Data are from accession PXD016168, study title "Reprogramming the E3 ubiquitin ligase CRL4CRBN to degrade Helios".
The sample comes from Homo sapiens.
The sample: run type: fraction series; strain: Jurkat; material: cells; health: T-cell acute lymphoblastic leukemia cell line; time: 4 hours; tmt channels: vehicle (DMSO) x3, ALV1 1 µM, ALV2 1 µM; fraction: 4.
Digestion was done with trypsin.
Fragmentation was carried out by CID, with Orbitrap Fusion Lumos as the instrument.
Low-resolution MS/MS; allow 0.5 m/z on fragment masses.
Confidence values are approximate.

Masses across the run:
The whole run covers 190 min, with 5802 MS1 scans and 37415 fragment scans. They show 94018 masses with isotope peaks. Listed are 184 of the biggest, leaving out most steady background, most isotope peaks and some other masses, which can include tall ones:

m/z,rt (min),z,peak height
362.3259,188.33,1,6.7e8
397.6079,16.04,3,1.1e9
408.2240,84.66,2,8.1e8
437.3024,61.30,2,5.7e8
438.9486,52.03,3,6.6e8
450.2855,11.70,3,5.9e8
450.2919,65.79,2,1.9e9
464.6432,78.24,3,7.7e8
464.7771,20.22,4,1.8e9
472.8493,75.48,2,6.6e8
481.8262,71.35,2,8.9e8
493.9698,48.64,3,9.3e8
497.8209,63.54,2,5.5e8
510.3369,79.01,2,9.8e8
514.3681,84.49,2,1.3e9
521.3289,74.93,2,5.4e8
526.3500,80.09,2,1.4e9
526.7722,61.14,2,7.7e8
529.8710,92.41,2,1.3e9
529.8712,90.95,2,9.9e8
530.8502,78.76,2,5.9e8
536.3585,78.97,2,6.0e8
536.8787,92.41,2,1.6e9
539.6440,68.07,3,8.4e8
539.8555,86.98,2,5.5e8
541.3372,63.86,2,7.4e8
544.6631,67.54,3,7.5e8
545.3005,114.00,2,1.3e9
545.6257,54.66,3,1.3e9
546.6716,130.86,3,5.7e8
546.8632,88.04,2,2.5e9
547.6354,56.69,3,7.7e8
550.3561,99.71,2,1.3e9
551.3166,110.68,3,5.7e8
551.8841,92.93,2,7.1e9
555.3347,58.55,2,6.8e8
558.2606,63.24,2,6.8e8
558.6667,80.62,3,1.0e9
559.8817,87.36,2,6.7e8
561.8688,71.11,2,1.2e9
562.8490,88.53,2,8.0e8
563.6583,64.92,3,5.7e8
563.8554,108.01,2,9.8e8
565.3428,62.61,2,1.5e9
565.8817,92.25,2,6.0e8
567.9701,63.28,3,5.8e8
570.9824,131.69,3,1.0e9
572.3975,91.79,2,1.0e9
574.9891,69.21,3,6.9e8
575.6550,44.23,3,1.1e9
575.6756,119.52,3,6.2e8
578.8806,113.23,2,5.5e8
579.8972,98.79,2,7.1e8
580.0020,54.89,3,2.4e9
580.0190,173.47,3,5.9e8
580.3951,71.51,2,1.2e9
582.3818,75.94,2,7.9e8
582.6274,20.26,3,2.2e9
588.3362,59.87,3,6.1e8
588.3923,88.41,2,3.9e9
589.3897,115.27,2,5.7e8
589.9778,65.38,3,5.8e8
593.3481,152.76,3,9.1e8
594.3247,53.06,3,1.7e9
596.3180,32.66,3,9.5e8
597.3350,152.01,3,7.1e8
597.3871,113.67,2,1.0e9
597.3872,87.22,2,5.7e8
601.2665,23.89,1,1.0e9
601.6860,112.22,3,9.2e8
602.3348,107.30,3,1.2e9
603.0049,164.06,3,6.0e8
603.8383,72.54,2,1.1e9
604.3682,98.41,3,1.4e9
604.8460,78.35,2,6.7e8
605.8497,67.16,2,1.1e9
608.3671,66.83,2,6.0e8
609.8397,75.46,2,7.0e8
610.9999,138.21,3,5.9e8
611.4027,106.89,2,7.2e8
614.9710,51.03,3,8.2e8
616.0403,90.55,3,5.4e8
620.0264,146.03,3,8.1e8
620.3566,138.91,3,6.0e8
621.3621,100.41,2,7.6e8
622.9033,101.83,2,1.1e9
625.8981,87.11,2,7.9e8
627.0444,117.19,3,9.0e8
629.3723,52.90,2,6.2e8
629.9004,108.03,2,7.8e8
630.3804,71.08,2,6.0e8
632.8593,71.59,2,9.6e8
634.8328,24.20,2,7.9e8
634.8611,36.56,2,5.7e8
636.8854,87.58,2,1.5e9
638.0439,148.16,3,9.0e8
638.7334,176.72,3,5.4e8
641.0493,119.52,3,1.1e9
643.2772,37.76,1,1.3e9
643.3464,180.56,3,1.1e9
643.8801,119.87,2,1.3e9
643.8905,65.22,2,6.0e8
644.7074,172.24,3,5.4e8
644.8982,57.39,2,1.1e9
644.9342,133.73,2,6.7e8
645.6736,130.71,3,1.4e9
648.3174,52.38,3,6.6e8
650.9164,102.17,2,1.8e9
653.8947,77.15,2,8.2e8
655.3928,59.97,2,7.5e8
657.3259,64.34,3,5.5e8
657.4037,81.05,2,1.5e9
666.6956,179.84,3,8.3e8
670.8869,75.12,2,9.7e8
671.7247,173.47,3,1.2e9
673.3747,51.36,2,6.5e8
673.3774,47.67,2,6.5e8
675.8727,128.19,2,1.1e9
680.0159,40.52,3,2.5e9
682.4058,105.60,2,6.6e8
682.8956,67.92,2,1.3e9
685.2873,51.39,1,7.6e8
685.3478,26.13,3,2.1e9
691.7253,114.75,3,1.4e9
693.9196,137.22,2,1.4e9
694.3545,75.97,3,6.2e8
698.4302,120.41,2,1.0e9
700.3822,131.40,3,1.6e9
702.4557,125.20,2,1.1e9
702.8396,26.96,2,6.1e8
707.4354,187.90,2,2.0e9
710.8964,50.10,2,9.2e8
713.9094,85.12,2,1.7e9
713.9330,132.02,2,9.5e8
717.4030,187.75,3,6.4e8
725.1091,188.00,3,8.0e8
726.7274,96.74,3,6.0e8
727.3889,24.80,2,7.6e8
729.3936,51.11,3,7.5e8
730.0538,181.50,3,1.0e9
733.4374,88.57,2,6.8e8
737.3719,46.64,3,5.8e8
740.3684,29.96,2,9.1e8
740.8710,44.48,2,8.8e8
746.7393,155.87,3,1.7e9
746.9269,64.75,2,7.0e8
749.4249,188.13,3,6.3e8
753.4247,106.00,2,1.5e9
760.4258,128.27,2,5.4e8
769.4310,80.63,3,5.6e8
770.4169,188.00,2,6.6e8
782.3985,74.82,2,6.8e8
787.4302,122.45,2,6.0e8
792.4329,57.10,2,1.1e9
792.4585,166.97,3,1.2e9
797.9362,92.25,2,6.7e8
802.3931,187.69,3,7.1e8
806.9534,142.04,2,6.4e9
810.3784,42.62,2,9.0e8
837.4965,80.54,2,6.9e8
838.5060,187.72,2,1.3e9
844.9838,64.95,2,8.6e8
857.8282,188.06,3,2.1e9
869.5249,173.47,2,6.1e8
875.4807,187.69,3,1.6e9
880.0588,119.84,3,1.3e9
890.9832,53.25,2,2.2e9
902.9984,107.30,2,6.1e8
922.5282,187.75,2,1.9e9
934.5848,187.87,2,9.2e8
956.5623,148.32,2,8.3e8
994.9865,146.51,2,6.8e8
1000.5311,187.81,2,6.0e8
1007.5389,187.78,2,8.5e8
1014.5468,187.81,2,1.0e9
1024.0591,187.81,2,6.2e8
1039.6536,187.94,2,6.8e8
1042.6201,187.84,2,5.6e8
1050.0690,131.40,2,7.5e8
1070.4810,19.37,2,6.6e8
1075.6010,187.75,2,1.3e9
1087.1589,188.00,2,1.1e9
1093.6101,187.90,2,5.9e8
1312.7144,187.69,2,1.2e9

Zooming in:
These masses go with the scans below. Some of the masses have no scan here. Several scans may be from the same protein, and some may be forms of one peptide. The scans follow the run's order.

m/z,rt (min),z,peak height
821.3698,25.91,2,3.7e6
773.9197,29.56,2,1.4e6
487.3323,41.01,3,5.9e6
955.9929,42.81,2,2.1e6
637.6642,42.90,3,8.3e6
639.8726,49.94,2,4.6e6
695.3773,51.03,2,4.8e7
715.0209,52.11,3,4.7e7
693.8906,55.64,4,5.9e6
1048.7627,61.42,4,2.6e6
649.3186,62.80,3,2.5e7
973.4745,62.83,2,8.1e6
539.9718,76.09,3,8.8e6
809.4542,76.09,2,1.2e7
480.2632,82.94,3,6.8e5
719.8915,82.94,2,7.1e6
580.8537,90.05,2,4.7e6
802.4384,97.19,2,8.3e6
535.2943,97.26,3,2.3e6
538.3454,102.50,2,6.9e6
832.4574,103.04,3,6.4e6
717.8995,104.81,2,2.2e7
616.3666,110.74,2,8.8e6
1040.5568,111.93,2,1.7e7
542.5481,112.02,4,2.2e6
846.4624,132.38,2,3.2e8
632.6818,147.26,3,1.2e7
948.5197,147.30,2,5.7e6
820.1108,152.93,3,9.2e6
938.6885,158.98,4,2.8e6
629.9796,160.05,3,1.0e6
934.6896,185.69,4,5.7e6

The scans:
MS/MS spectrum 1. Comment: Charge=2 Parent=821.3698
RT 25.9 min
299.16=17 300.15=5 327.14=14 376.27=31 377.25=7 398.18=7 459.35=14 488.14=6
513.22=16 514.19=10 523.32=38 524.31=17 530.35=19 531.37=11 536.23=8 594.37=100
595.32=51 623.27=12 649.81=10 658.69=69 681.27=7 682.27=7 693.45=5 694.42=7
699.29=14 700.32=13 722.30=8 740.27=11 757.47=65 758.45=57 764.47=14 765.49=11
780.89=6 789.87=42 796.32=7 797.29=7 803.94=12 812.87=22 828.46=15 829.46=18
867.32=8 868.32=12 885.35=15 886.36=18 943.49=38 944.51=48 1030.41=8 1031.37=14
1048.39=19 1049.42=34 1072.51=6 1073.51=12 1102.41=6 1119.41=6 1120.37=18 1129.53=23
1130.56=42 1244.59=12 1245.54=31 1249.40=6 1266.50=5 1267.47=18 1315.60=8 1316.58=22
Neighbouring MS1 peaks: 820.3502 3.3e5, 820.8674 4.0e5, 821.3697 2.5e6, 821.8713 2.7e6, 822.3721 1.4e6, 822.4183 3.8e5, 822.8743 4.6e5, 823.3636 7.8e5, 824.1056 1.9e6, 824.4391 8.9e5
Peaks accounted for: 376.27 (y1 +K[TMT6plex]), 523.32 (y2 +M[Oxidation]), 594.37 (y3 +A), 757.47 (y4 +Y), 828.46 (y5 +A), 943.49 (y6 +D), 1072.51 (y7 +E), 1129.53 (y8 +G), 1244.59 (y9 +D), 623.27 (y9^2+), 1315.60 (y10 +A), 658.69 (y10^2+), 327.14 (b2 +YY), 398.18 (b3 +A), 513.22 (b4 +D), 699.29 (b6 +GE), 885.35 (b8 +DA), 1048.39 (b9 +Y), 1119.41 (b10 +A), 1266.50 (b11 +M[Oxidation]), 681.27 (b6-H2O), 796.32 (b7-H2O), 797.29 (b7-NH3), 867.32 (b8-H2O), 1030.41 (b9-H2O), 1102.41 (b10-NH3), 299.16 (a2), 377.25 (y1 13C), 524.31 (y2 13C), 595.32 (y3 13C)
Candidates: {"YYADGEDAYAM[Oxidation]K[TMT6plex]": "secure"}

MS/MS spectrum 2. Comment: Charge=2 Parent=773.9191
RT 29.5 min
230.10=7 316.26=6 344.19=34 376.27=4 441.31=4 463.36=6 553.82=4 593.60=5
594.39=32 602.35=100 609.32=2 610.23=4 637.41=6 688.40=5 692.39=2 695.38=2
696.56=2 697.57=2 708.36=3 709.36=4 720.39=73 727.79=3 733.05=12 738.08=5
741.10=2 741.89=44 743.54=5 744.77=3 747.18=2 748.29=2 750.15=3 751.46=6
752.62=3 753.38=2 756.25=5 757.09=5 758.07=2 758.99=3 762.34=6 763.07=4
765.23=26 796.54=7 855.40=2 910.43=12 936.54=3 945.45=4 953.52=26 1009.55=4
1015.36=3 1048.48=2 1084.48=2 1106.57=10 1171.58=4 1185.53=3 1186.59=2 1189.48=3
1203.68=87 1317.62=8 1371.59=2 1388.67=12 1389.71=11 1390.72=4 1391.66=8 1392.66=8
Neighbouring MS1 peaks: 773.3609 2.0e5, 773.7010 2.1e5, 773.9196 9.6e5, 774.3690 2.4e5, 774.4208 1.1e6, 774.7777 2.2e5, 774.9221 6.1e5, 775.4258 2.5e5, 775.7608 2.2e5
Peaks accounted for: 376.27 (y1 +K[TMT6plex]), 463.36 (y2 +S), 594.39 (y3 +M), 709.36 (y4 +D), 796.54 (y5 +S), 910.43 (y6 +N), 1009.55 (y7 +V), 1106.57 (y8 +P), 553.82 (y8^2+), 1203.68 (y9 +P), 602.35 (y9^2+), 344.19 (b1 +[TMT6plex]-N), 441.31 (b2 +P), 637.41 (b4 +PV), 751.46 (b5 +N), 953.52 (b7 +SD), 1084.48 (b8 +M), 1171.58 (b9 +S), 692.39 (y4-NH3), 936.54 (b7-NH3), 316.26 (a1), 609.32 (a4), 765.23 (precursor-H2O^2+), 752.62 (b5 13C)
Candidates: {"[TMT6plex]-NPPVNSDMSK[TMT6plex]": "secure"}

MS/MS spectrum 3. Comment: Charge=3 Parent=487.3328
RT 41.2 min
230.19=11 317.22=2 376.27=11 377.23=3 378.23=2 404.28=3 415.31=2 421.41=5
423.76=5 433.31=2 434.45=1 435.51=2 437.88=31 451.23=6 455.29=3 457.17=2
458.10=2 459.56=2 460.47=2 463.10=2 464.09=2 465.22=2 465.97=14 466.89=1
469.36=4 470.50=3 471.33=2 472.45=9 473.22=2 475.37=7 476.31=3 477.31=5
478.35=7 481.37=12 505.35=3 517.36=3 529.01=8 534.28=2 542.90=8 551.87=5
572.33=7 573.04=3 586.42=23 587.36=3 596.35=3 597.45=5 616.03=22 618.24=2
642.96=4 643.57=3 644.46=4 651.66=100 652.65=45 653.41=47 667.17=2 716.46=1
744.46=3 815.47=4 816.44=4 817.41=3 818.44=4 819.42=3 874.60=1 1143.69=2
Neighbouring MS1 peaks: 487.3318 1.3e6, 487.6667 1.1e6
Peaks accounted for: 586.42 (y3 +PIK[TMT6plex]), 472.45 (y4^2+ +K[TMT6plex]), 529.01 (y5^2+ +L), 1143.69 (y6 +S), 572.33 (y6^2+), 317.22 (b1 +[TMT6plex]-S), 404.28 (b2 +S), 517.36 (b3 +L), 874.60 (b4 +K[TMT6plex]), 437.88 (b4^2+), 542.90 (b6^2+ +PI), 376.27 (y1 or a2), 481.37 (precursor-H2O^3+), 587.36 (y3 13C)
Candidates: {"[TMT6plex]-SSLK[TMT6plex]PIK[TMT6plex]": "secure"}

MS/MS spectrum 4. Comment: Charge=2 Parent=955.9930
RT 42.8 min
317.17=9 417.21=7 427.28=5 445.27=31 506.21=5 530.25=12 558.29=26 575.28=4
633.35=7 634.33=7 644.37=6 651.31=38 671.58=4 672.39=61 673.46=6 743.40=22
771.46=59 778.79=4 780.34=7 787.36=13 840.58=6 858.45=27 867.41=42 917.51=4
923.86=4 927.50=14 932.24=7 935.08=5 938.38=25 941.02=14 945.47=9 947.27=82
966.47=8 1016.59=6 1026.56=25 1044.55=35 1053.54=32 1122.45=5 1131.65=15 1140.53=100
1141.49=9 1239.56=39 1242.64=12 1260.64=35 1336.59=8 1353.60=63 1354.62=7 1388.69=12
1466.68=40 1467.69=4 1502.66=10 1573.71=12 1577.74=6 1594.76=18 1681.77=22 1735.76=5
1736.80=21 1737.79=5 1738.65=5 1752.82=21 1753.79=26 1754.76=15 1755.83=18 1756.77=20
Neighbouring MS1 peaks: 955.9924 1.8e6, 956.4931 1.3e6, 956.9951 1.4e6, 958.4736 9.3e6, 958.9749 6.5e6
Peaks accounted for: 651.31 (y5), 780.34 (y6 +E), 867.41 (y7 +S), 966.47 (y8 +V), 1053.54 (y9 +S), 1140.53 (y10 +S), 1239.56 (y11 +V), 1353.60 (y12 +N), 1466.68 (y13 +L), 1594.76 (y14 +Q), 317.17 (b1 +[TMT6plex]-S), 445.27 (b2 +Q), 558.29 (b3 +L), 672.39 (b4 +N), 771.46 (b5 +V), 858.45 (b6 +S), 945.47 (b7 +S), 1044.55 (b8 +V), 1131.65 (b9 +S), 1260.64 (b10 +E), 1388.69 (b11 +Q), 1502.66 (b12 +N), 1573.71 (b13 +A), 1736.80 (b14 +Y), 506.21 (y4-NH3), 633.35 (y5-H2O), 634.33 (y5-NH3), 1122.45 (y10-H2O), 1336.59 (y12-NH3), 1577.74 (y14-NH3), 427.28 (b2-H2O), 840.58 (b6-H2O), 927.50 (b7-H2O), 1026.56 (b8-H2O), 1242.64 (b10-H2O), 417.21 (a2), 530.25 (a3), 644.37 (a4), 743.40 (a5), 917.51 (a7), 1016.59 (a8), 947.27 (precursor-H2O^2+), 673.46 (b4 13C), 1141.49 (y10 13C), 1354.62 (y12 13C), 1467.69 (y13 13C), 1737.79 (b14 13C)
Candidates: {"[TMT6plex]-SQLNVSSVSEQNAYR": "secure"}

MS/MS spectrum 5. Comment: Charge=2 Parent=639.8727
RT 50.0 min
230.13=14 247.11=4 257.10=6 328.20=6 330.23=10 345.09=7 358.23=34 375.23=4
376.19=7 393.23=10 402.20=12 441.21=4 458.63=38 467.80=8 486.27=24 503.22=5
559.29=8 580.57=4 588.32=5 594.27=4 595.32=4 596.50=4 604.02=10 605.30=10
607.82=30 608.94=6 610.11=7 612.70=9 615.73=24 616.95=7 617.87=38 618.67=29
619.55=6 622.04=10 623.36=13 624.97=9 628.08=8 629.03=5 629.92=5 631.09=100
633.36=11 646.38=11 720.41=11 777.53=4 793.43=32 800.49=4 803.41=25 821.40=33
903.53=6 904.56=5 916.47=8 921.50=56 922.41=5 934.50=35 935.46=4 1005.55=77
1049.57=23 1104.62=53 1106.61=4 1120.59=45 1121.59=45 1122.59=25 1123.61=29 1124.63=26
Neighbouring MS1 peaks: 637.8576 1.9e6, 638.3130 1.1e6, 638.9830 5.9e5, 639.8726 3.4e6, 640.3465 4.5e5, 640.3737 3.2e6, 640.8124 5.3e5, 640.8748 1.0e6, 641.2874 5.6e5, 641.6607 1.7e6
Peaks accounted for: 345.09 (y3 +AVR), 230.13 (y4^2+ +L), 559.29 (y5 +T), 646.38 (y6 +S), 793.43 (y7 +F), 921.50 (y8 +Q), 358.23 (b1 +[TMT6plex]-Q), 486.27 (b2 +Q), 633.36 (b3 +F), 720.41 (b4 +S), 821.40 (b5 +T), 934.50 (b6 +L), 1005.55 (b7 +A), 1104.62 (b8 +V), 257.10 (y2-NH3), 328.20 (y3-NH3), 441.21 (y4-NH3), 903.53 (y8-H2O), 803.41 (b5-H2O), 916.47 (b6-H2O), 330.23 (a1), 605.30 (a3), 631.09 (precursor-H2O^2+), 922.41 (y8 13C), 935.46 (b6 13C)
Candidates: {"[TMT6plex]-QQFSTLAVR": "secure"}

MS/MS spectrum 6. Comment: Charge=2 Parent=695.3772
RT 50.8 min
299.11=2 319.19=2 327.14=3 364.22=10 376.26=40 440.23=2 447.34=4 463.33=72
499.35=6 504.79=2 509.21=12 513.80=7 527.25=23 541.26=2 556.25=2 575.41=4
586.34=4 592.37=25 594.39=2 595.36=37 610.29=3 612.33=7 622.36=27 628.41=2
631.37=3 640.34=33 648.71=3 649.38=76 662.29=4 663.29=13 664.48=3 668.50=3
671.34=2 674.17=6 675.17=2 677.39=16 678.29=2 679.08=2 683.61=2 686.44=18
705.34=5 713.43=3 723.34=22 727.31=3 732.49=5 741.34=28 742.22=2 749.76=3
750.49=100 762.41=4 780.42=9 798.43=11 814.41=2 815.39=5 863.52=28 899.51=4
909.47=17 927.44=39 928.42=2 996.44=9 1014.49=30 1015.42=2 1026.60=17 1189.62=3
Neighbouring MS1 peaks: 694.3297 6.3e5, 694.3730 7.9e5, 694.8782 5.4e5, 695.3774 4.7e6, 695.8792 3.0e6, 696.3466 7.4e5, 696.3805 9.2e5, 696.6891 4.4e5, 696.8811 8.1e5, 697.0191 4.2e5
Peaks accounted for: none made
Candidates: unknown

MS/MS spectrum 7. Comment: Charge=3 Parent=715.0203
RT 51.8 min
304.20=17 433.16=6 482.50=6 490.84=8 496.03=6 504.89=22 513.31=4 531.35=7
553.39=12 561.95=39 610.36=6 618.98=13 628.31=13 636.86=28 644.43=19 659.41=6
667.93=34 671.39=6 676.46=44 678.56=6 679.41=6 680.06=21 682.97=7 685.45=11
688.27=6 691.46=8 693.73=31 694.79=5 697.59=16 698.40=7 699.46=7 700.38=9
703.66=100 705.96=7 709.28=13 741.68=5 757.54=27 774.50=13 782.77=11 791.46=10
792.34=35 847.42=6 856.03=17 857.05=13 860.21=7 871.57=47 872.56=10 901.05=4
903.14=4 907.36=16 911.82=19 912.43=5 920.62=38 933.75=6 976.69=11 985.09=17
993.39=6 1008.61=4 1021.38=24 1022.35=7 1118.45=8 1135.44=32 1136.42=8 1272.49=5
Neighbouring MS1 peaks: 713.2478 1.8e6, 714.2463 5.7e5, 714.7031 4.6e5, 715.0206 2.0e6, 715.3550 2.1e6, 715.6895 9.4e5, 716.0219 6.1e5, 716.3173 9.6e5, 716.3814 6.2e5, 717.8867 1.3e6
Peaks accounted for: 304.20 (y2 +ER), 433.16 (y3 +E), 792.34 (y6 +TEE), 907.36 (y7 +D), 1021.38 (y8 +N), 1135.44 (y9 +N), 1272.49 (y10 +H), 636.86 (y10^2+), 693.73 (y11^2+ +N), 901.05 (y15^2+), 531.35 (b3 +[TMT6plex]-LST), 644.43 (b4 +L), 757.54 (b5 +L), 871.57 (b6 +N), 1008.61 (b7 +H), 504.89 (b7^2+), 561.95 (b8^2+ +N), 618.98 (b9^2+ +N), 676.46 (b10^2+ +D), 791.46 (b12^2+ +TE), 856.03 (b13^2+ +E), 920.62 (b14^2+ +E), 985.09 (b15^2+ +E), 1118.45 (y9-NH3), 513.31 (b3-H2O), 709.28 (precursor-H2O^3+), 872.56 (b6 13C), 1022.35 (y8 13C), 1136.42 (y9 13C)
Candidates: {"[TMT6plex]-LSTLLNHNNDTEEEER": "secure"}

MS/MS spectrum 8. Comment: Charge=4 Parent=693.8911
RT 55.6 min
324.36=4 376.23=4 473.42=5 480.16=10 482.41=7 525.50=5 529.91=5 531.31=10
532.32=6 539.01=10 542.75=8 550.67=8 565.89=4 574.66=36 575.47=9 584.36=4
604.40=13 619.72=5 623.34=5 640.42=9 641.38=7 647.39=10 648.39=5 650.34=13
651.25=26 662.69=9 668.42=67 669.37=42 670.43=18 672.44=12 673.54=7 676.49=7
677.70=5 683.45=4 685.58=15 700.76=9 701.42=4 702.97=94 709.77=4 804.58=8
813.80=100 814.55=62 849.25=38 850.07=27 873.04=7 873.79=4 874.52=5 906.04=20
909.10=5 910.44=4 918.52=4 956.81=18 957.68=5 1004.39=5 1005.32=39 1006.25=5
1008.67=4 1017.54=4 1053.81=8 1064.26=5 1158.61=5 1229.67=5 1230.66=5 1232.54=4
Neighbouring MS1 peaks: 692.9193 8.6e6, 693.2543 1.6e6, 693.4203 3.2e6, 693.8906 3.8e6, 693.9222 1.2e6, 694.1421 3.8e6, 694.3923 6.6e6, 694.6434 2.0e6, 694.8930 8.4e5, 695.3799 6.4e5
Peaks accounted for: 376.23 (y1 +K[TMT6plex]), 647.39 (y4 +PSS), 874.52 (y7 +GGL), 700.76 (y12^2+), 813.80 (y14^2+ +PE), 849.25 (y15^2+ +A), 604.40 (y16^3+ +I), 531.31 (b3 +[TMT6plex]-SLT), 668.42 (b4 +H), 482.41 (b7^2+ +PPT), 539.01 (b8^2+ +I), 574.66 (b9^2+ +A), 650.34 (b4-H2O), 640.42 (a4), 648.39 (y4 13C)
Candidates: {"[TMT6plex]-SLTHPPTIAPEGSRPQGGLPSSK[TMT6plex]": "secure"}

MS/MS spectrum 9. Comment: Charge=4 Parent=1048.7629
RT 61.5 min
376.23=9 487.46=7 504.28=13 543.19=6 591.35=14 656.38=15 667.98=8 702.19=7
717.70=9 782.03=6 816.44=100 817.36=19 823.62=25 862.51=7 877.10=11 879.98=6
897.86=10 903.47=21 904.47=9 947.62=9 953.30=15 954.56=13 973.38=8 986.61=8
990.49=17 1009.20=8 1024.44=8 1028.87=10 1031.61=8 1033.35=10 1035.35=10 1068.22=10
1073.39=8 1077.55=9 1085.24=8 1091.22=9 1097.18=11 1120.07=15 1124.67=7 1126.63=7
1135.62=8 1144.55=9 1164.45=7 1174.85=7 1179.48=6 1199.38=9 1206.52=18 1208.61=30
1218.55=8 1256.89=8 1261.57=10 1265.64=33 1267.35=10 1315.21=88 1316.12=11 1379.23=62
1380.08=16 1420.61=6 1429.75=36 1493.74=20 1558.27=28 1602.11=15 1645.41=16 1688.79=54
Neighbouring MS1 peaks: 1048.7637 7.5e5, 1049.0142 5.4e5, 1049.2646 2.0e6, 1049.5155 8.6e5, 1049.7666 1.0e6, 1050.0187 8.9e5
Peaks accounted for: 376.23 (y1 +K[TMT6plex]), 504.28 (y2 +Q), 591.35 (y3 +S), 816.44 (y5 +PQ), 903.47 (y6 +S), 990.49 (y7 +S), 1077.55 (y8 +S), 1206.52 (y9 +E), 667.98 (y10^2+ +Q), 1179.48 (y30^3+), 543.19 (b3 +[TMT6plex]-AQN), 656.38 (b4 +L), 1144.55 (b19^2+), 1208.61 (b20^2+ +Q), 1265.64 (b21^2+ +N), 1315.21 (b22^2+ +V), 1379.23 (b23^2+ +Q), 1429.75 (b24^2+ +T), 1493.74 (b25^2+ +Q), 1558.27 (b26^2+ +E), 1602.11 (b27^2+ +S), 1645.41 (b28^2+ +S), 1688.79 (b29^2+ +S), 973.38 (y7-NH3), 1024.44 (b8-H2O), 1135.62 (b19-H2O^2+), 1420.61 (b24-H2O^2+), 817.36 (y5 13C), 904.47 (y6 13C)
Candidates: {"[TMT6plex]-AQNLPDSSPTQNYISMHSSQNVQTQESSSPQSQK[TMT6plex]": "secure"}

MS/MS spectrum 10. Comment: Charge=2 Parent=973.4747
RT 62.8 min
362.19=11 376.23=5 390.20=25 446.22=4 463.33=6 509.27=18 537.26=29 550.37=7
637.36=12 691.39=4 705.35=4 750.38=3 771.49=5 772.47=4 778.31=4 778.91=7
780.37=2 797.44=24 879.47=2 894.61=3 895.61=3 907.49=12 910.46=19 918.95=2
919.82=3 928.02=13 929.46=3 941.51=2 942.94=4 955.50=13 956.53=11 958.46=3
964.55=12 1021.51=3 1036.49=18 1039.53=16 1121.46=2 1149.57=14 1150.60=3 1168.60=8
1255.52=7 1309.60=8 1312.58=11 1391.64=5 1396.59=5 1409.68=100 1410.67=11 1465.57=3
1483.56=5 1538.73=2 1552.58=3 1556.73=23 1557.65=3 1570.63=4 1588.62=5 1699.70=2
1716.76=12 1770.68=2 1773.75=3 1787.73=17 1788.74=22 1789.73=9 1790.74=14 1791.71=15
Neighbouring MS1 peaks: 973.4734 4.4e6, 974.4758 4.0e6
Peaks accounted for: 376.23 (y1 +K[TMT6plex]), 463.33 (y2 +S), 550.37 (y3 +S), 637.36 (y4 +S), 797.44 (y5 +C[Carbamidomethyl]), 910.46 (y6 +I), 1039.53 (y7 +E), 1168.60 (y8 +E), 1255.52 (y9 +S), 1312.58 (y10 +G), 1409.68 (y11 +P), 705.35 (y11^2+), 1556.73 (y12 +F), 778.91 (y12^2+), 390.20 (b1 +[TMT6plex]-C[Carbamidomethyl]), 537.26 (b2 +F), 691.39 (b4 +PG), 778.31 (b5 +S), 907.49 (b6 +E), 1036.49 (b7 +E), 1149.57 (b8 +I), 1309.60 (b9 +C[Carbamidomethyl]), 1396.59 (b10 +S), 1483.56 (b11 +S), 1570.63 (b12 +S), 446.22 (y2-NH3), 780.37 (y5-NH3), 1021.51 (y7-H2O), 1391.64 (y11-H2O), 1538.73 (y12-H2O), 1465.57 (b11-H2O), 1552.58 (b12-H2O), 362.19 (a1), 509.27 (a2), 750.38 (a5), 879.47 (a6), 1121.46 (a8), 964.55 (precursor-H2O^2+), 1410.67 (y11 13C), 1557.65 (y12 13C)
Candidates: {"[TMT6plex]-C[Carbamidomethyl]FPGSEEIC[Carbamidomethyl]SSSK[TMT6plex]": "secure"}

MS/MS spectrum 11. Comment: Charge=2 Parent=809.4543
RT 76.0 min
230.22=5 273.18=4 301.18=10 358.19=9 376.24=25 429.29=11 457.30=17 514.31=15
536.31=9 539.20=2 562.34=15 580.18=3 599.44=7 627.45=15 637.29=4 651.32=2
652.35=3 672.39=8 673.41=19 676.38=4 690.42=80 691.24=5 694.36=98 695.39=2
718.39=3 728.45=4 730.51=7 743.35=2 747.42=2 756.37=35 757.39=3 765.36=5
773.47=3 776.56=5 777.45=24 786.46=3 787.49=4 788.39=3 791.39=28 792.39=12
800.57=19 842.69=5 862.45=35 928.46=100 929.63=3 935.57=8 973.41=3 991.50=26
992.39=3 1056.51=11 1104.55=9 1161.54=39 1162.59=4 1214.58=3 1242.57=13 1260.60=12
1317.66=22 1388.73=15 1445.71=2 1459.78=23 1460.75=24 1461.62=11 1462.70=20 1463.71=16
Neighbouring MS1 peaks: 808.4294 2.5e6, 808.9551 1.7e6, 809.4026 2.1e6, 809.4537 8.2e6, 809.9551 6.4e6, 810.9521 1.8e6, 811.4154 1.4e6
Peaks accounted for: 376.24 (y1 +K[TMT6plex]), 562.34 (y2 +W), 690.42 (y3 +Q), 862.45 (y5 +GD), 991.50 (y6 +E), 1104.55 (y7 +I), 1161.54 (y8 +G), 1260.60 (y9 +V), 1317.66 (y10 +G), 301.18 (b1 +[TMT6plex]-A), 358.19 (b2 +G), 457.30 (b3 +V), 514.31 (b4 +G), 627.45 (b5 +I), 756.37 (b6 +E), 928.46 (b8 +GD), 1056.51 (b9 +Q), 1242.57 (b10 +W), 672.39 (y3-H2O), 673.41 (y3-NH3), 787.49 (y4-H2O), 973.41 (y6-H2O), 273.18 (a1), 429.29 (a3), 599.44 (a5), 728.45 (a6), 1214.58 (a10), 800.57 (precursor-H2O^2+), 691.24 (y3 13C), 757.39 (b6 13C), 929.63 (b8 13C), 992.39 (y6 13C), 1162.59 (y8 13C)
Candidates: {"[TMT6plex]-AGVGIEGDQWK[TMT6plex]": "secure"}

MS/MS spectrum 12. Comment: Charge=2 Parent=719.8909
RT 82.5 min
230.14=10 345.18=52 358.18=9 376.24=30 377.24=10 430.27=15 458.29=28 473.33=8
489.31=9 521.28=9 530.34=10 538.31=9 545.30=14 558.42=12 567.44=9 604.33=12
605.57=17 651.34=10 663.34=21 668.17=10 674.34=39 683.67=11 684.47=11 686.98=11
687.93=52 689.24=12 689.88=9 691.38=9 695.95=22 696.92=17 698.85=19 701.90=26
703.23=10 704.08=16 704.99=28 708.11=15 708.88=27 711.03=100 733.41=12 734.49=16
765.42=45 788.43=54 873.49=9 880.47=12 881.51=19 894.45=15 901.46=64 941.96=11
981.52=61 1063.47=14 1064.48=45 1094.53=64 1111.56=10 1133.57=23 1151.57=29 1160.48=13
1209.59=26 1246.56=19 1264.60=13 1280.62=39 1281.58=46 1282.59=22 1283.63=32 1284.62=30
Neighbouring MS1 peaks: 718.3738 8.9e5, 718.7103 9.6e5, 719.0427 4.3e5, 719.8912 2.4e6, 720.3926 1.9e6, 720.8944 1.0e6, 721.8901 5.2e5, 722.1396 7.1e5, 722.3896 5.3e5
Peaks accounted for: 538.31 (y4), 651.34 (y5 +L), 765.42 (y6 +N), 894.45 (y7 +E), 981.52 (y8 +S), 1094.53 (y9 +I), 345.18 (b1 +[TMT6plex]-D), 458.29 (b2 +I), 545.30 (b3 +S), 674.34 (b4 +E), 788.43 (b5 +N), 901.46 (b6 +L), 1064.48 (b7 +Y), 1151.57 (b8 +S), 1264.60 (b9 +L), 358.18 (y3-NH3), 521.28 (y4-NH3), 1133.57 (b8-H2O), 1246.56 (b9-H2O), 430.27 (a2), 873.49 (a6), 711.03 (precursor-H2O^2+)
Candidates: {"[TMT6plex]-DISENLYSLR": "secure"}

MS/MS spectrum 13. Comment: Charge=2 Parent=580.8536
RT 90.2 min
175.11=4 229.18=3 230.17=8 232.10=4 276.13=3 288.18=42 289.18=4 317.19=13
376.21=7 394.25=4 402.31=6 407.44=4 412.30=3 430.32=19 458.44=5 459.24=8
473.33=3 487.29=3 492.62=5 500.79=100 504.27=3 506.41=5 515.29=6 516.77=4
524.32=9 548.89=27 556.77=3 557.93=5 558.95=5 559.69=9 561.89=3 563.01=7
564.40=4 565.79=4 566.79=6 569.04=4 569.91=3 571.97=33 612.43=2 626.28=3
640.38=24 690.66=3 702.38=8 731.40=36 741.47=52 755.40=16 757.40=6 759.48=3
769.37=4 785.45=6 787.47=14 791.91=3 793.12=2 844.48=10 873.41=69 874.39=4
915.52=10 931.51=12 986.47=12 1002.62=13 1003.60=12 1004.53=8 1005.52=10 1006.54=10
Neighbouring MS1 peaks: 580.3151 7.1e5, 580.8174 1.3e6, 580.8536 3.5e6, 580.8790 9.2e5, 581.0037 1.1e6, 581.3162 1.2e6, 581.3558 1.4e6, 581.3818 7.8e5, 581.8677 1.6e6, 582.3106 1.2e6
Peaks accounted for: 175.11 (y1 +R), 731.40 (y6), 844.48 (y7 +L), 317.19 (b1 +[TMT6plex]-S), 430.32 (b2 +L), 640.38 (b4 +PI), 787.47 (b5 +F), 915.52 (b6 +Q), 986.47 (b7 +A), 229.18 (y2-NH3), 504.27 (y4-NH3), 412.30 (b2-H2O), 769.37 (b5-H2O), 402.31 (a2), 612.43 (a4), 759.48 (a5), 571.97 (precursor-H2O^2+)
Candidates: {"[TMT6plex]-SLPIFQAR": "secure"}

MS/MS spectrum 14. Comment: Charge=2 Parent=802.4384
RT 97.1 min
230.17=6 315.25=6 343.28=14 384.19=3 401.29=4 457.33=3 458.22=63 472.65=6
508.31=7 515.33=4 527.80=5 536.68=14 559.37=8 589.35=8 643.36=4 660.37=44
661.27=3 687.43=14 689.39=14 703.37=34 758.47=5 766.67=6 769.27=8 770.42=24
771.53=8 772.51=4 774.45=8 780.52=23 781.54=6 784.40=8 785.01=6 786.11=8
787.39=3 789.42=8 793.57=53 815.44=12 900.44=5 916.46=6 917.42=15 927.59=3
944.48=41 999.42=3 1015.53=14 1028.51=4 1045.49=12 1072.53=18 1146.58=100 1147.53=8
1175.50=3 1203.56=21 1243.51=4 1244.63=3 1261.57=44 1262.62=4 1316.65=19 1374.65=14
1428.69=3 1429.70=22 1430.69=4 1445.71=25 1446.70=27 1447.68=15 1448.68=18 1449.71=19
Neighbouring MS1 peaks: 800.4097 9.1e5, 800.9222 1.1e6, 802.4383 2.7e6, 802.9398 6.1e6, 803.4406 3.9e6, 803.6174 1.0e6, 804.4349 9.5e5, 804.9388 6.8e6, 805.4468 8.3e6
Peaks accounted for: 401.29 (y3 +LLR), 589.35 (y5 +GM), 660.37 (y6 +A), 789.42 (y7 +E), 917.42 (y8 +Q), 1045.49 (y9 +Q), 1146.58 (y10 +T), 1261.57 (y11 +D), 343.28 (b1 +[TMT6plex]-L), 458.22 (b2 +D), 559.37 (b3 +T), 687.43 (b4 +Q), 815.44 (b5 +Q), 944.48 (b6 +E), 1015.53 (b7 +A), 1072.53 (b8 +G), 1203.56 (b9 +M), 1316.65 (b10 +L), 1429.70 (b11 +L), 384.19 (y3-NH3), 515.33 (y4-NH3), 643.36 (y6-NH3), 900.44 (y8-NH3), 1028.51 (y9-NH3), 1243.51 (y11-H2O), 927.59 (b6-NH3), 315.25 (a1), 787.39 (a5), 916.46 (a6), 1175.50 (a9), 793.57 (precursor-H2O^2+), 661.27 (y6 13C), 1147.53 (y10 13C), 1262.62 (y11 13C), 1430.69 (b11 13C)
Candidates: {"[TMT6plex]-LDTQQEAGMLLR": "secure"}

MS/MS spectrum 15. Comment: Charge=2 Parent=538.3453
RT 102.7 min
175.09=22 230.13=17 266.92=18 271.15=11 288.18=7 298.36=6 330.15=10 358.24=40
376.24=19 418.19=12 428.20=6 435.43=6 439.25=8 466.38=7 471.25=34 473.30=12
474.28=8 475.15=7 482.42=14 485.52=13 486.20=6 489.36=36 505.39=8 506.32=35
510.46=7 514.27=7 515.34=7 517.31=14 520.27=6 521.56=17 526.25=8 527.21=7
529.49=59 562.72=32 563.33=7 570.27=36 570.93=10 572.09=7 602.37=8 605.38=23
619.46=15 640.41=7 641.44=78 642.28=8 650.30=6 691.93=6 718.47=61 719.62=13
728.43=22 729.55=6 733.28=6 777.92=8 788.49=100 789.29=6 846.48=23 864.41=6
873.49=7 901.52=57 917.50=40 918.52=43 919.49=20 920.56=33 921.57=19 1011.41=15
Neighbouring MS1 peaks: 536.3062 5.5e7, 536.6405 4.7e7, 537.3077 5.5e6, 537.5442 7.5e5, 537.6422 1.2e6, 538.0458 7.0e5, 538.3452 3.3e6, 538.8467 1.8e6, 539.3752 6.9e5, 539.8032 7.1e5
Peaks accounted for: 175.09 (y1 +R), 288.18 (y2 +I), 506.32 (y4 +AF), 605.38 (y5 +V), 718.47 (y6 +L), 358.24 (b1 +[TMT6plex]-Q), 471.25 (b2 +L), 570.27 (b3 +V), 641.44 (b4 +A), 788.49 (b5 +F), 901.52 (b6 +I), 271.15 (y2-NH3), 418.19 (y3-NH3), 330.15 (a1), 529.49 (precursor-H2O^2+), 642.28 (b4 13C), 719.62 (y6 13C), 789.29 (b5 13C)
Candidates: {"[TMT6plex]-QLVAFIR": "secure"}

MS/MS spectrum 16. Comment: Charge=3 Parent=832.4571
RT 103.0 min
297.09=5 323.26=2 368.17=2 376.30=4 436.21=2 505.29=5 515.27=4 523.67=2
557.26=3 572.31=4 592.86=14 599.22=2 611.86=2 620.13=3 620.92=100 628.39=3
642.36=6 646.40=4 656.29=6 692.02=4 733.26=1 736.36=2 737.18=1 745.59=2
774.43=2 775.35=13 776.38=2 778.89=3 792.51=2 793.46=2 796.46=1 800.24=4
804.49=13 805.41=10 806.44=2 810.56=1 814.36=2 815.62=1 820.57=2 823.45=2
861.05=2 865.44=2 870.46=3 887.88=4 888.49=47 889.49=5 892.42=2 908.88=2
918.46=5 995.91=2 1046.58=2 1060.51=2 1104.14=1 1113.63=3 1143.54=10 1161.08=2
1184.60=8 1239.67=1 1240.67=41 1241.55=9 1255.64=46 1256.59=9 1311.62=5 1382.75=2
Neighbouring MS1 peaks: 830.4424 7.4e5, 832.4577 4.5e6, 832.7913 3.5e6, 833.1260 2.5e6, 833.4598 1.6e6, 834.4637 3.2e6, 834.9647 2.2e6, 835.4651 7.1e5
Peaks accounted for: 376.30 (y1 +K[TMT6plex]), 642.36 (y3 +HE), 805.41 (y4 +Y), 918.46 (y5 +I), 1143.54 (y7 +PQ), 572.31 (y7^2+), 1240.67 (y8 +P), 620.92 (y8^2+), 1311.62 (y9 +A), 656.29 (y9^2+), 1382.75 (y10 +A), 692.02 (y10^2+), 804.49 (y12^2+ +PQ), 646.40 (b4), 775.35 (b5 +E), 888.49 (b6 +L), 1113.63 (b8 +PQ), 1184.60 (b9 +A), 592.86 (b9^2+), 1255.64 (b10 +A), 1060.51 (b17^2+), 515.27 (b3-H2O), 870.46 (b6-H2O), 776.38 (b5 13C), 806.44 (y4 13C), 889.49 (b6 13C), 1241.55 (y8 13C), 1256.59 (b10 13C)
Candidates: {"[TMT6plex]-SESLELPQAAPPQIYHEK[TMT6plex]": "secure"}

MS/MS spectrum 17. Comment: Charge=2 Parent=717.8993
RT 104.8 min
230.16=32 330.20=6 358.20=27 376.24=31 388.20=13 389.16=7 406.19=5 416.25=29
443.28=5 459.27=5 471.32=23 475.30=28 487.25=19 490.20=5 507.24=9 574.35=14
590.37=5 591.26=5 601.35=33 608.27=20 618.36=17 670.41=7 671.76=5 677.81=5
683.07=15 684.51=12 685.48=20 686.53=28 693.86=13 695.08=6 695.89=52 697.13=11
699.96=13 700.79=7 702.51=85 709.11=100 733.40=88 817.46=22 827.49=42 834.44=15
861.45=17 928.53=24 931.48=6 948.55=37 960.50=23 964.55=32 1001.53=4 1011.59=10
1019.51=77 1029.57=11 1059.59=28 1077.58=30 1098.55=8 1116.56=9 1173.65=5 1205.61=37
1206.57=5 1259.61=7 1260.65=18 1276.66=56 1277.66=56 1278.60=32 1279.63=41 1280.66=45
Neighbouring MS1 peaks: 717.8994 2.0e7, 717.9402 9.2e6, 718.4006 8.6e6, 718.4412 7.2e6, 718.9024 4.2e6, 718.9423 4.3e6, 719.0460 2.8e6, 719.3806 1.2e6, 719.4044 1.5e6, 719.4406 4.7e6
Peaks accounted for: 406.19 (y4), 507.24 (y5 +T), 608.27 (y6 +T), 834.44 (y8 +LL), 948.55 (y9 +N), 1019.51 (y10 +A), 416.25 (b1 +[TMT6plex]-W), 487.25 (b2 +A), 601.35 (b3 +N), 827.49 (b5 +LL), 928.53 (b6 +T), 1029.57 (b7 +T), 1116.56 (b8 +S), 1173.65 (b9 +G), 1260.65 (b10 +S), 490.20 (y5-NH3), 590.37 (y6-H2O), 817.46 (y8-NH3), 931.48 (y9-NH3), 1001.53 (y10-H2O), 1011.59 (b7-H2O), 1098.55 (b8-H2O), 459.27 (a2), 388.20 (a1 or y4-H2O), 709.11 (precursor-H2O^2+)
Candidates: {"[TMT6plex]-WANLLTTSGSR": "secure"}

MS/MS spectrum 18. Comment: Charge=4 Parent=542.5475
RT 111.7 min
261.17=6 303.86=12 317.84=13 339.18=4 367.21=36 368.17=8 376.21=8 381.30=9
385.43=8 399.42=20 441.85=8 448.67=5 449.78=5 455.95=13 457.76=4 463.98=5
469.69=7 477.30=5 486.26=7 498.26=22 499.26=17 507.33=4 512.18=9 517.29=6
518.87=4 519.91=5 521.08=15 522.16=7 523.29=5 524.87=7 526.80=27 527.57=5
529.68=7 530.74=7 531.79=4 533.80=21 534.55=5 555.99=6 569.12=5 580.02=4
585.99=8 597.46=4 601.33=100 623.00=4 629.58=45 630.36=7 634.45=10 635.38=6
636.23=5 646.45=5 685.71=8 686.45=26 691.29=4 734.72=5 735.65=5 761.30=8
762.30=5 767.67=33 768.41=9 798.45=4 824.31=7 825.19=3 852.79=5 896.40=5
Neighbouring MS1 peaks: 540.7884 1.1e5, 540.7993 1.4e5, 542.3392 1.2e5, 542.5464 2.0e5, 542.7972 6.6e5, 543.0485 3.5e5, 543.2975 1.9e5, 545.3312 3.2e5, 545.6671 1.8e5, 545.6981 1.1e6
Peaks accounted for: 761.30 (y6), 381.30 (y6^2+), 629.58 (y10^2+), 767.67 (y12^2+ +YL), 512.18 (y12^3+), 601.33 (y15^3+ +PGI), 367.21 (b1 +[TMT6plex]-H), 521.08 (b3 +PG), 634.45 (b4 +I), 317.84 (b4^2+), 399.42 (b5^2+ +Y), 455.95 (b6^2+ +L), 339.18 (a1), 368.17 (b1 13C), 522.16 (b3 13C), 762.30 (y6 13C)
Candidates: {"[TMT6plex]-HPGIYLFLVHPNEM[Oxidation]VR": "secure"}

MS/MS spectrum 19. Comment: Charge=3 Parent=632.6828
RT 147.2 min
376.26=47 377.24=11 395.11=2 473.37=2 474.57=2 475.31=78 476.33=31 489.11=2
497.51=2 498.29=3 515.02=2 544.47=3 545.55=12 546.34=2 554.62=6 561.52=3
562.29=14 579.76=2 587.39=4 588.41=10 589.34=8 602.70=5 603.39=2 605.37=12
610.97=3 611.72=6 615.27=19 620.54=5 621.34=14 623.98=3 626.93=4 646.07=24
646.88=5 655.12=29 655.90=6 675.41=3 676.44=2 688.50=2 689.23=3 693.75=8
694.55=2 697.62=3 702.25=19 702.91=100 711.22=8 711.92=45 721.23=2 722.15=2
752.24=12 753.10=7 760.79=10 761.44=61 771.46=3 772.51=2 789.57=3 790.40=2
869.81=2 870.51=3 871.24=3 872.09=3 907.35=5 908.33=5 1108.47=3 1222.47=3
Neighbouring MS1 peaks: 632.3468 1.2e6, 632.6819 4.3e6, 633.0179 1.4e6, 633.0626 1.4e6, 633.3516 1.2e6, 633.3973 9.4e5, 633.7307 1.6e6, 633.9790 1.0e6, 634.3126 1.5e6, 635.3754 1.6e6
Peaks accounted for: 376.26 (y1 +K[TMT6plex]), 475.31 (y2 +V), 675.41 (y4 +SL), 789.57 (y5 +N), 721.23 (b4), 907.35 (b5 +W), 655.12 (b9^2+), 760.79 (b11^2+ +LV), 771.46 (y5-H2O), 545.55 (b7-H2O^2+), 646.07 (b9-H2O^2+), 702.25 (b10-H2O^2+), 588.41 (y3 or y8^2+), 377.24 (y1 13C), 476.33 (y2 13C)
Candidates: {"[TMT6plex]-C[Carbamidomethyl]TETWSLNSLVK[TMT6plex]": "secure"}

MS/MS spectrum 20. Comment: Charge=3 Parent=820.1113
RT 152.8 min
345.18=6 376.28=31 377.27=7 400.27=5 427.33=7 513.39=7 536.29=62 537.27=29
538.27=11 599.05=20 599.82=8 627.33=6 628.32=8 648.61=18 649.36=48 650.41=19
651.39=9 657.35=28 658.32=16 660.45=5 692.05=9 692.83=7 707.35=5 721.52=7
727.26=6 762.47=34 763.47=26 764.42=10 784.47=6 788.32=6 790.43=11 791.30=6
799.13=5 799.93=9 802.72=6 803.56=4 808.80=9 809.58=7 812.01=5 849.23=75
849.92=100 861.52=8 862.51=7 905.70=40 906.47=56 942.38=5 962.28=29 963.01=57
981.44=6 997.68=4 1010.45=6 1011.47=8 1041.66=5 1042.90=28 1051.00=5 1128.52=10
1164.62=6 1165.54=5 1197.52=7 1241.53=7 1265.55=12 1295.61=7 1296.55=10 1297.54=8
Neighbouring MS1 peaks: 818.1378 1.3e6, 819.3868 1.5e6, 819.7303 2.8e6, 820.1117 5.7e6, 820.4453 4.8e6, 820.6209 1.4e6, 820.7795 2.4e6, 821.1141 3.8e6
Peaks accounted for: 376.28 (y1 +K[TMT6plex]), 536.29 (y2 +C[Carbamidomethyl]), 649.36 (y3 +L), 762.47 (y4 +L), 861.52 (y5 +V), 345.18 (b1 +[TMT6plex]-D), 657.35 (b4 +PSQ), 1010.45 (b7 +PQQ), 599.05 (b8^2+ +W), 1295.61 (b9 +V), 648.61 (b9^2+), 692.05 (b10^2+ +S), 849.23 (b13^2+ +SQV), 905.70 (b14^2+ +L), 962.28 (b15^2+ +L), 790.43 (b12-H2O^2+), 377.27 (y1 13C), 537.27 (y2 13C), 650.41 (y3 13C)
Candidates: {"[TMT6plex]-DPSQPQQWVSSQVLLC[Carbamidomethyl]K[TMT6plex]": "secure"}

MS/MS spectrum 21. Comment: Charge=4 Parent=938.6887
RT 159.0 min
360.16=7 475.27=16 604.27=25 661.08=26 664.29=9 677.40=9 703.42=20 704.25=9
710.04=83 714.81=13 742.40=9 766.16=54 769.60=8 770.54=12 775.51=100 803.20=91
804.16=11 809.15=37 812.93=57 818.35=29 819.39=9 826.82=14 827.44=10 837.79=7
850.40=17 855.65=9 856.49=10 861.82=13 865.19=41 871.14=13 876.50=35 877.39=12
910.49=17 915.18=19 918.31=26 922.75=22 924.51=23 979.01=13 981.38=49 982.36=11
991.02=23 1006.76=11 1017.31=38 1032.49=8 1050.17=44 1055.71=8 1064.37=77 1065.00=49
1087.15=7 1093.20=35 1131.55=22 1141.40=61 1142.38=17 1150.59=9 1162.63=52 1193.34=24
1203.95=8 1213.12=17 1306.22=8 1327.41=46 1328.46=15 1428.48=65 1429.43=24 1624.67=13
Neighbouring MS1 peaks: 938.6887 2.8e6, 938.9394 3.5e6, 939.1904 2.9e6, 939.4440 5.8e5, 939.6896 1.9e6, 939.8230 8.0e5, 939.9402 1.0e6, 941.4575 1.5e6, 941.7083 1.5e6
Peaks accounted for: 360.16 (y3 +GQR), 475.27 (y4 +D), 604.27 (y5 +E), 703.42 (y6 +V), 818.35 (y7 +D), 981.38 (y8 +Y), 1141.40 (y9 +C[Carbamidomethyl]), 1327.41 (y10 +W), 664.29 (y10^2+), 1428.48 (y11 +T), 714.81 (y11^2+), 1624.67 (y13 +PV), 812.93 (y13^2+), 677.40 (b9^2+), 770.54 (b10^2+ +W), 826.82 (b11^2+ +I), 876.50 (b12^2+ +V), 991.02 (b14^2+ +DN), 661.08 (b14^3+), 1065.00 (b15^2+ +M[Oxidation]), 710.04 (b15^3+), 742.40 (b16^3+ +P), 1162.63 (b17^2+ +V), 775.51 (b17^3+), 1213.12 (b18^2+ +T), 809.15 (b18^3+), 1306.22 (b19^2+ +W), 871.14 (b19^3+), 924.51 (b20^3+ +C[Carbamidomethyl]), 979.01 (b21^3+ +Y), 1017.31 (b22^3+ +D), 1093.20 (b24^3+ +VE), 1131.55 (b25^3+ +D), 1150.59 (b26^3+ +G), 1193.34 (b27^3+ +Q), 1055.71 (b15-H2O^2+), 1050.17 (b23^3+ or y17^2+), 704.25 (y6 13C), 819.39 (y7 13C), 982.36 (y8 13C), 1142.38 (y9 13C), 1328.46 (y10 13C), 1429.43 (y11 13C)
Candidates: {"[TMT6plex]-SMLLNYQHHWIVDNM[Oxidation]PVTWC[Carbamidomethyl]YDVEDGQR": "secure"}

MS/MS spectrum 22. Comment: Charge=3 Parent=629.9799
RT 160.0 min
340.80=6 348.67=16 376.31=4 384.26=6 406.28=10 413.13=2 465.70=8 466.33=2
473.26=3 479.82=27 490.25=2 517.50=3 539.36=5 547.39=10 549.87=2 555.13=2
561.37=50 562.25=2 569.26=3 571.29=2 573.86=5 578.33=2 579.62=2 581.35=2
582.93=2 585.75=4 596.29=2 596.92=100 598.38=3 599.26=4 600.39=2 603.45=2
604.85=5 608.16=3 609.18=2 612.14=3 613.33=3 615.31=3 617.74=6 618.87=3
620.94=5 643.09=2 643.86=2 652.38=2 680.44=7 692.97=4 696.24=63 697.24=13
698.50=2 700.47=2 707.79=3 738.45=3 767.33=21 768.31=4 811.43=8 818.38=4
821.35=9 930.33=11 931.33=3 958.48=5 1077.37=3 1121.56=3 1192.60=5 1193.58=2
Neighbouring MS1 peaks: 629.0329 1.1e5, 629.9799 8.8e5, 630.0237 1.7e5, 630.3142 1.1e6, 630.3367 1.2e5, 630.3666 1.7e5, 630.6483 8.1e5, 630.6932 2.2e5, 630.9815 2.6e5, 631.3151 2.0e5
Peaks accounted for: 413.13 (y3 +C[Carbamidomethyl]PH), 599.26 (y4 +W), 696.24 (y5 +P), 348.67 (y5^2+), 767.33 (y6 +A), 384.26 (y6^2+), 930.33 (y7 +Y), 465.70 (y7^2+), 1077.37 (y8 +F), 539.36 (y8^2+), 604.85 (y9^2+ +M), 581.35 (b3 +[TMT6plex]-HTL), 680.44 (b4 +V), 340.80 (b4^2+), 811.43 (b5 +M), 406.28 (b5^2+), 958.48 (b6 +F), 479.82 (b6^2+), 1121.56 (b7 +Y), 561.37 (b7^2+), 1192.60 (b8 +A), 596.92 (b8^2+), 738.45 (b10^2+ +PW), 818.38 (b11^2+ +C[Carbamidomethyl]), 600.39 (y4 13C), 697.24 (y5 13C), 768.31 (y6 13C), 931.33 (y7 13C), 1193.58 (b8 13C)
Candidates: {"[TMT6plex]-HTLVMFYAPWC[Carbamidomethyl]PH": "secure"}

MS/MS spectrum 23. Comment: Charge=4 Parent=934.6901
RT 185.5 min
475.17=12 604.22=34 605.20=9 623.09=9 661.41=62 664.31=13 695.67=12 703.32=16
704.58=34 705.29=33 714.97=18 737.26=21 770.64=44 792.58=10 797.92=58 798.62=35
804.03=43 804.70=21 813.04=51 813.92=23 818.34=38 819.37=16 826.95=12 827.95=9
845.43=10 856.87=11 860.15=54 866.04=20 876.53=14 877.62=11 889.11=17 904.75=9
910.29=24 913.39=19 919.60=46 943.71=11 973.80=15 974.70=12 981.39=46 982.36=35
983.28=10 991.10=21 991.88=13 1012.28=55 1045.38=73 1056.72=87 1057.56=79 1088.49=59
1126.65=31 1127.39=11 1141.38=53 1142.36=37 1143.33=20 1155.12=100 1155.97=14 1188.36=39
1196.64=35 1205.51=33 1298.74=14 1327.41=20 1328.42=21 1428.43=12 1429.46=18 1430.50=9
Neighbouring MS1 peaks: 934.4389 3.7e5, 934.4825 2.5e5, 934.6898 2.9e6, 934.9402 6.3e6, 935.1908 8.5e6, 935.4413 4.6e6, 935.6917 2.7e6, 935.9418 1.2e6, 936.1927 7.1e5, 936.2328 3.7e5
Relative to scan 21, the neutral mass is about 15.99 Da lighter. The peaks in common include that scan's y7, y8, y9, y10, y10^2+, y11, y11^2+ and y13^2+. Moved by the same mass, divided by the ion's charge: scan 21's b15^2+ to 1056.72, b16^3+ to 737.26, b18^2+ to 1205.51, b18^3+ to 804.03, b19^3+ to 866.04.
Peaks accounted for: 475.17 (y4), 604.22 (y5 +E), 703.32 (y6 +V), 818.34 (y7 +D), 981.39 (y8 +Y), 1141.38 (y9 +C[Carbamidomethyl]), 1327.41 (y10 +W), 664.31 (y10^2+), 1428.43 (y11 +T), 714.97 (y11^2+), 813.04 (y13^2+ +PV), 770.64 (b10^2+), 826.95 (b11^2+ +I), 876.53 (b12^2+ +V), 991.10 (b14^2+ +DN), 1056.72 (b15^2+ +M), 737.26 (b16^3+ +P), 1205.51 (b18^2+ +VT), 804.03 (b18^3+), 866.04 (b19^3+ +W), 605.20 (y5 13C), 819.37 (y7 13C), 982.36 (y8 13C), 1142.36 (y9 13C)
Candidates: {"[TMT6plex]-SMLLNYQHHWIVDNMPVTWC[Carbamidomethyl]YDVEDGQR": "secure"}

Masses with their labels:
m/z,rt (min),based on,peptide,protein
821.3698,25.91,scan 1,YYADGEDAYAM[Oxidation]K[TMT6plex],NAA10 (or a close relative)
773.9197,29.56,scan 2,[TMT6plex]-NPPVNSDMSK[TMT6plex],WRN
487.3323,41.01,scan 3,[TMT6plex]-SSLK[TMT6plex]PIK[TMT6plex],NIPBL
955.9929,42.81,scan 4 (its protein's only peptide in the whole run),[TMT6plex]-SQLNVSSVSEQNAYR,ALKBH1 (rests on one peptide)
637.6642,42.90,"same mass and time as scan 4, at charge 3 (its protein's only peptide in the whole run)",[TMT6plex]-SQLNVSSVSEQNAYR,ALKBH1 (rests on one peptide)
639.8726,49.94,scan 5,[TMT6plex]-QQFSTLAVR,QSER1
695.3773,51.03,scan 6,unlabelled,-
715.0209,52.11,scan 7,[TMT6plex]-LSTLLNHNNDTEEEER,NIPBL
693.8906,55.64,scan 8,[TMT6plex]-SLTHPPTIAPEGSRPQGGLPSSK[TMT6plex],SETX
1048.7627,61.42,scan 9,[TMT6plex]-AQNLPDSSPTQNYISMHSSQNVQTQESSSPQSQK[TMT6plex],QSER1
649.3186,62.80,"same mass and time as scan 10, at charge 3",[TMT6plex]-C[Carbamidomethyl]FPGSEEIC[Carbamidomethyl]SSSK[TMT6plex],WRN
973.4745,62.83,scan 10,[TMT6plex]-C[Carbamidomethyl]FPGSEEIC[Carbamidomethyl]SSSK[TMT6plex],WRN
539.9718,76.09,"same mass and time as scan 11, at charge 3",[TMT6plex]-AGVGIEGDQWK[TMT6plex],WRN
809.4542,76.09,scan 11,[TMT6plex]-AGVGIEGDQWK[TMT6plex],WRN
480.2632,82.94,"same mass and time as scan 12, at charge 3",[TMT6plex]-DISENLYSLR,WRN
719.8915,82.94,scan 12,[TMT6plex]-DISENLYSLR,WRN
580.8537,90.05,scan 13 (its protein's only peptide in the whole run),[TMT6plex]-SLPIFQAR,DHX33 (rests on one peptide)
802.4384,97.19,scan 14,[TMT6plex]-LDTQQEAGMLLR,TSR1
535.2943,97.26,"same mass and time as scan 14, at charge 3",[TMT6plex]-LDTQQEAGMLLR,TSR1
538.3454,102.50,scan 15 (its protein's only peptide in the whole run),[TMT6plex]-QLVAFIR,DNAJC21 (rests on one peptide)
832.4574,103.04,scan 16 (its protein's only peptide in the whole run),[TMT6plex]-SESLELPQAAPPQIYHEK[TMT6plex],JOSD1 (rests on one peptide)
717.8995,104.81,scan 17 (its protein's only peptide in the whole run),[TMT6plex]-WANLLTTSGSR,MANEA (rests on one peptide)
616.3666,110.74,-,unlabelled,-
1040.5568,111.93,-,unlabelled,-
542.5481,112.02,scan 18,[TMT6plex]-HPGIYLFLVHPNEM[Oxidation]VR,SETX
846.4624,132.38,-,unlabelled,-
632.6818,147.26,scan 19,[TMT6plex]-C[Carbamidomethyl]TETWSLNSLVK[TMT6plex],WRN
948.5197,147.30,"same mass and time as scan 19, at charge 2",[TMT6plex]-C[Carbamidomethyl]TETWSLNSLVK[TMT6plex],WRN
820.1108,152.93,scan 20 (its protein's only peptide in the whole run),[TMT6plex]-DPSQPQQWVSSQVLLC[Carbamidomethyl]K[TMT6plex],TMEM201 (rests on one peptide)
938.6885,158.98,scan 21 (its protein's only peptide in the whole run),[TMT6plex]-SMLLNYQHHWIVDNM[Oxidation]PVTWC[Carbamidomethyl]YDVEDGQR,TM9SF2 (rests on one peptide)
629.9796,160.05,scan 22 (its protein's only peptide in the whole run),[TMT6plex]-HTLVMFYAPWC[Carbamidomethyl]PH,PDIA5 (rests on one peptide)
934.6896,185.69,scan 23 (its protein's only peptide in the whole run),[TMT6plex]-SMLLNYQHHWIVDNMPVTWC[Carbamidomethyl]YDVEDGQR,TM9SF2 (rests on one peptide)

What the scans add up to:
- Scans 2, 10, 11, 12 and 19: 5 peptides of Bifunctional 3'-5' exonuclease/ATP-dependent helicase WRN (WRN, Q14191). These scans cover residues 136-146, 171-182, 287-296, 1322-1331 and 1374-1386 of its 1432 residues.
- Scans 3 and 7: 2 peptides of Nipped-B-like protein (NIPBL, Q6KC79). These scans cover residues 1026-1032 and 1279-1294 of its 2804 residues.
- Scans 5 and 9: 2 peptides of Glutamine and serine-rich protein 1 (QSER1, Q2KHR3). These scans cover residues 481-514 and 1163-1171 of its 1735 residues.
- Scans 8 and 18: 2 peptides of Probable helicase senataxin (SETX, Q7Z333). These scans cover residues 153-168 and 2472-2494 of its 2677 residues.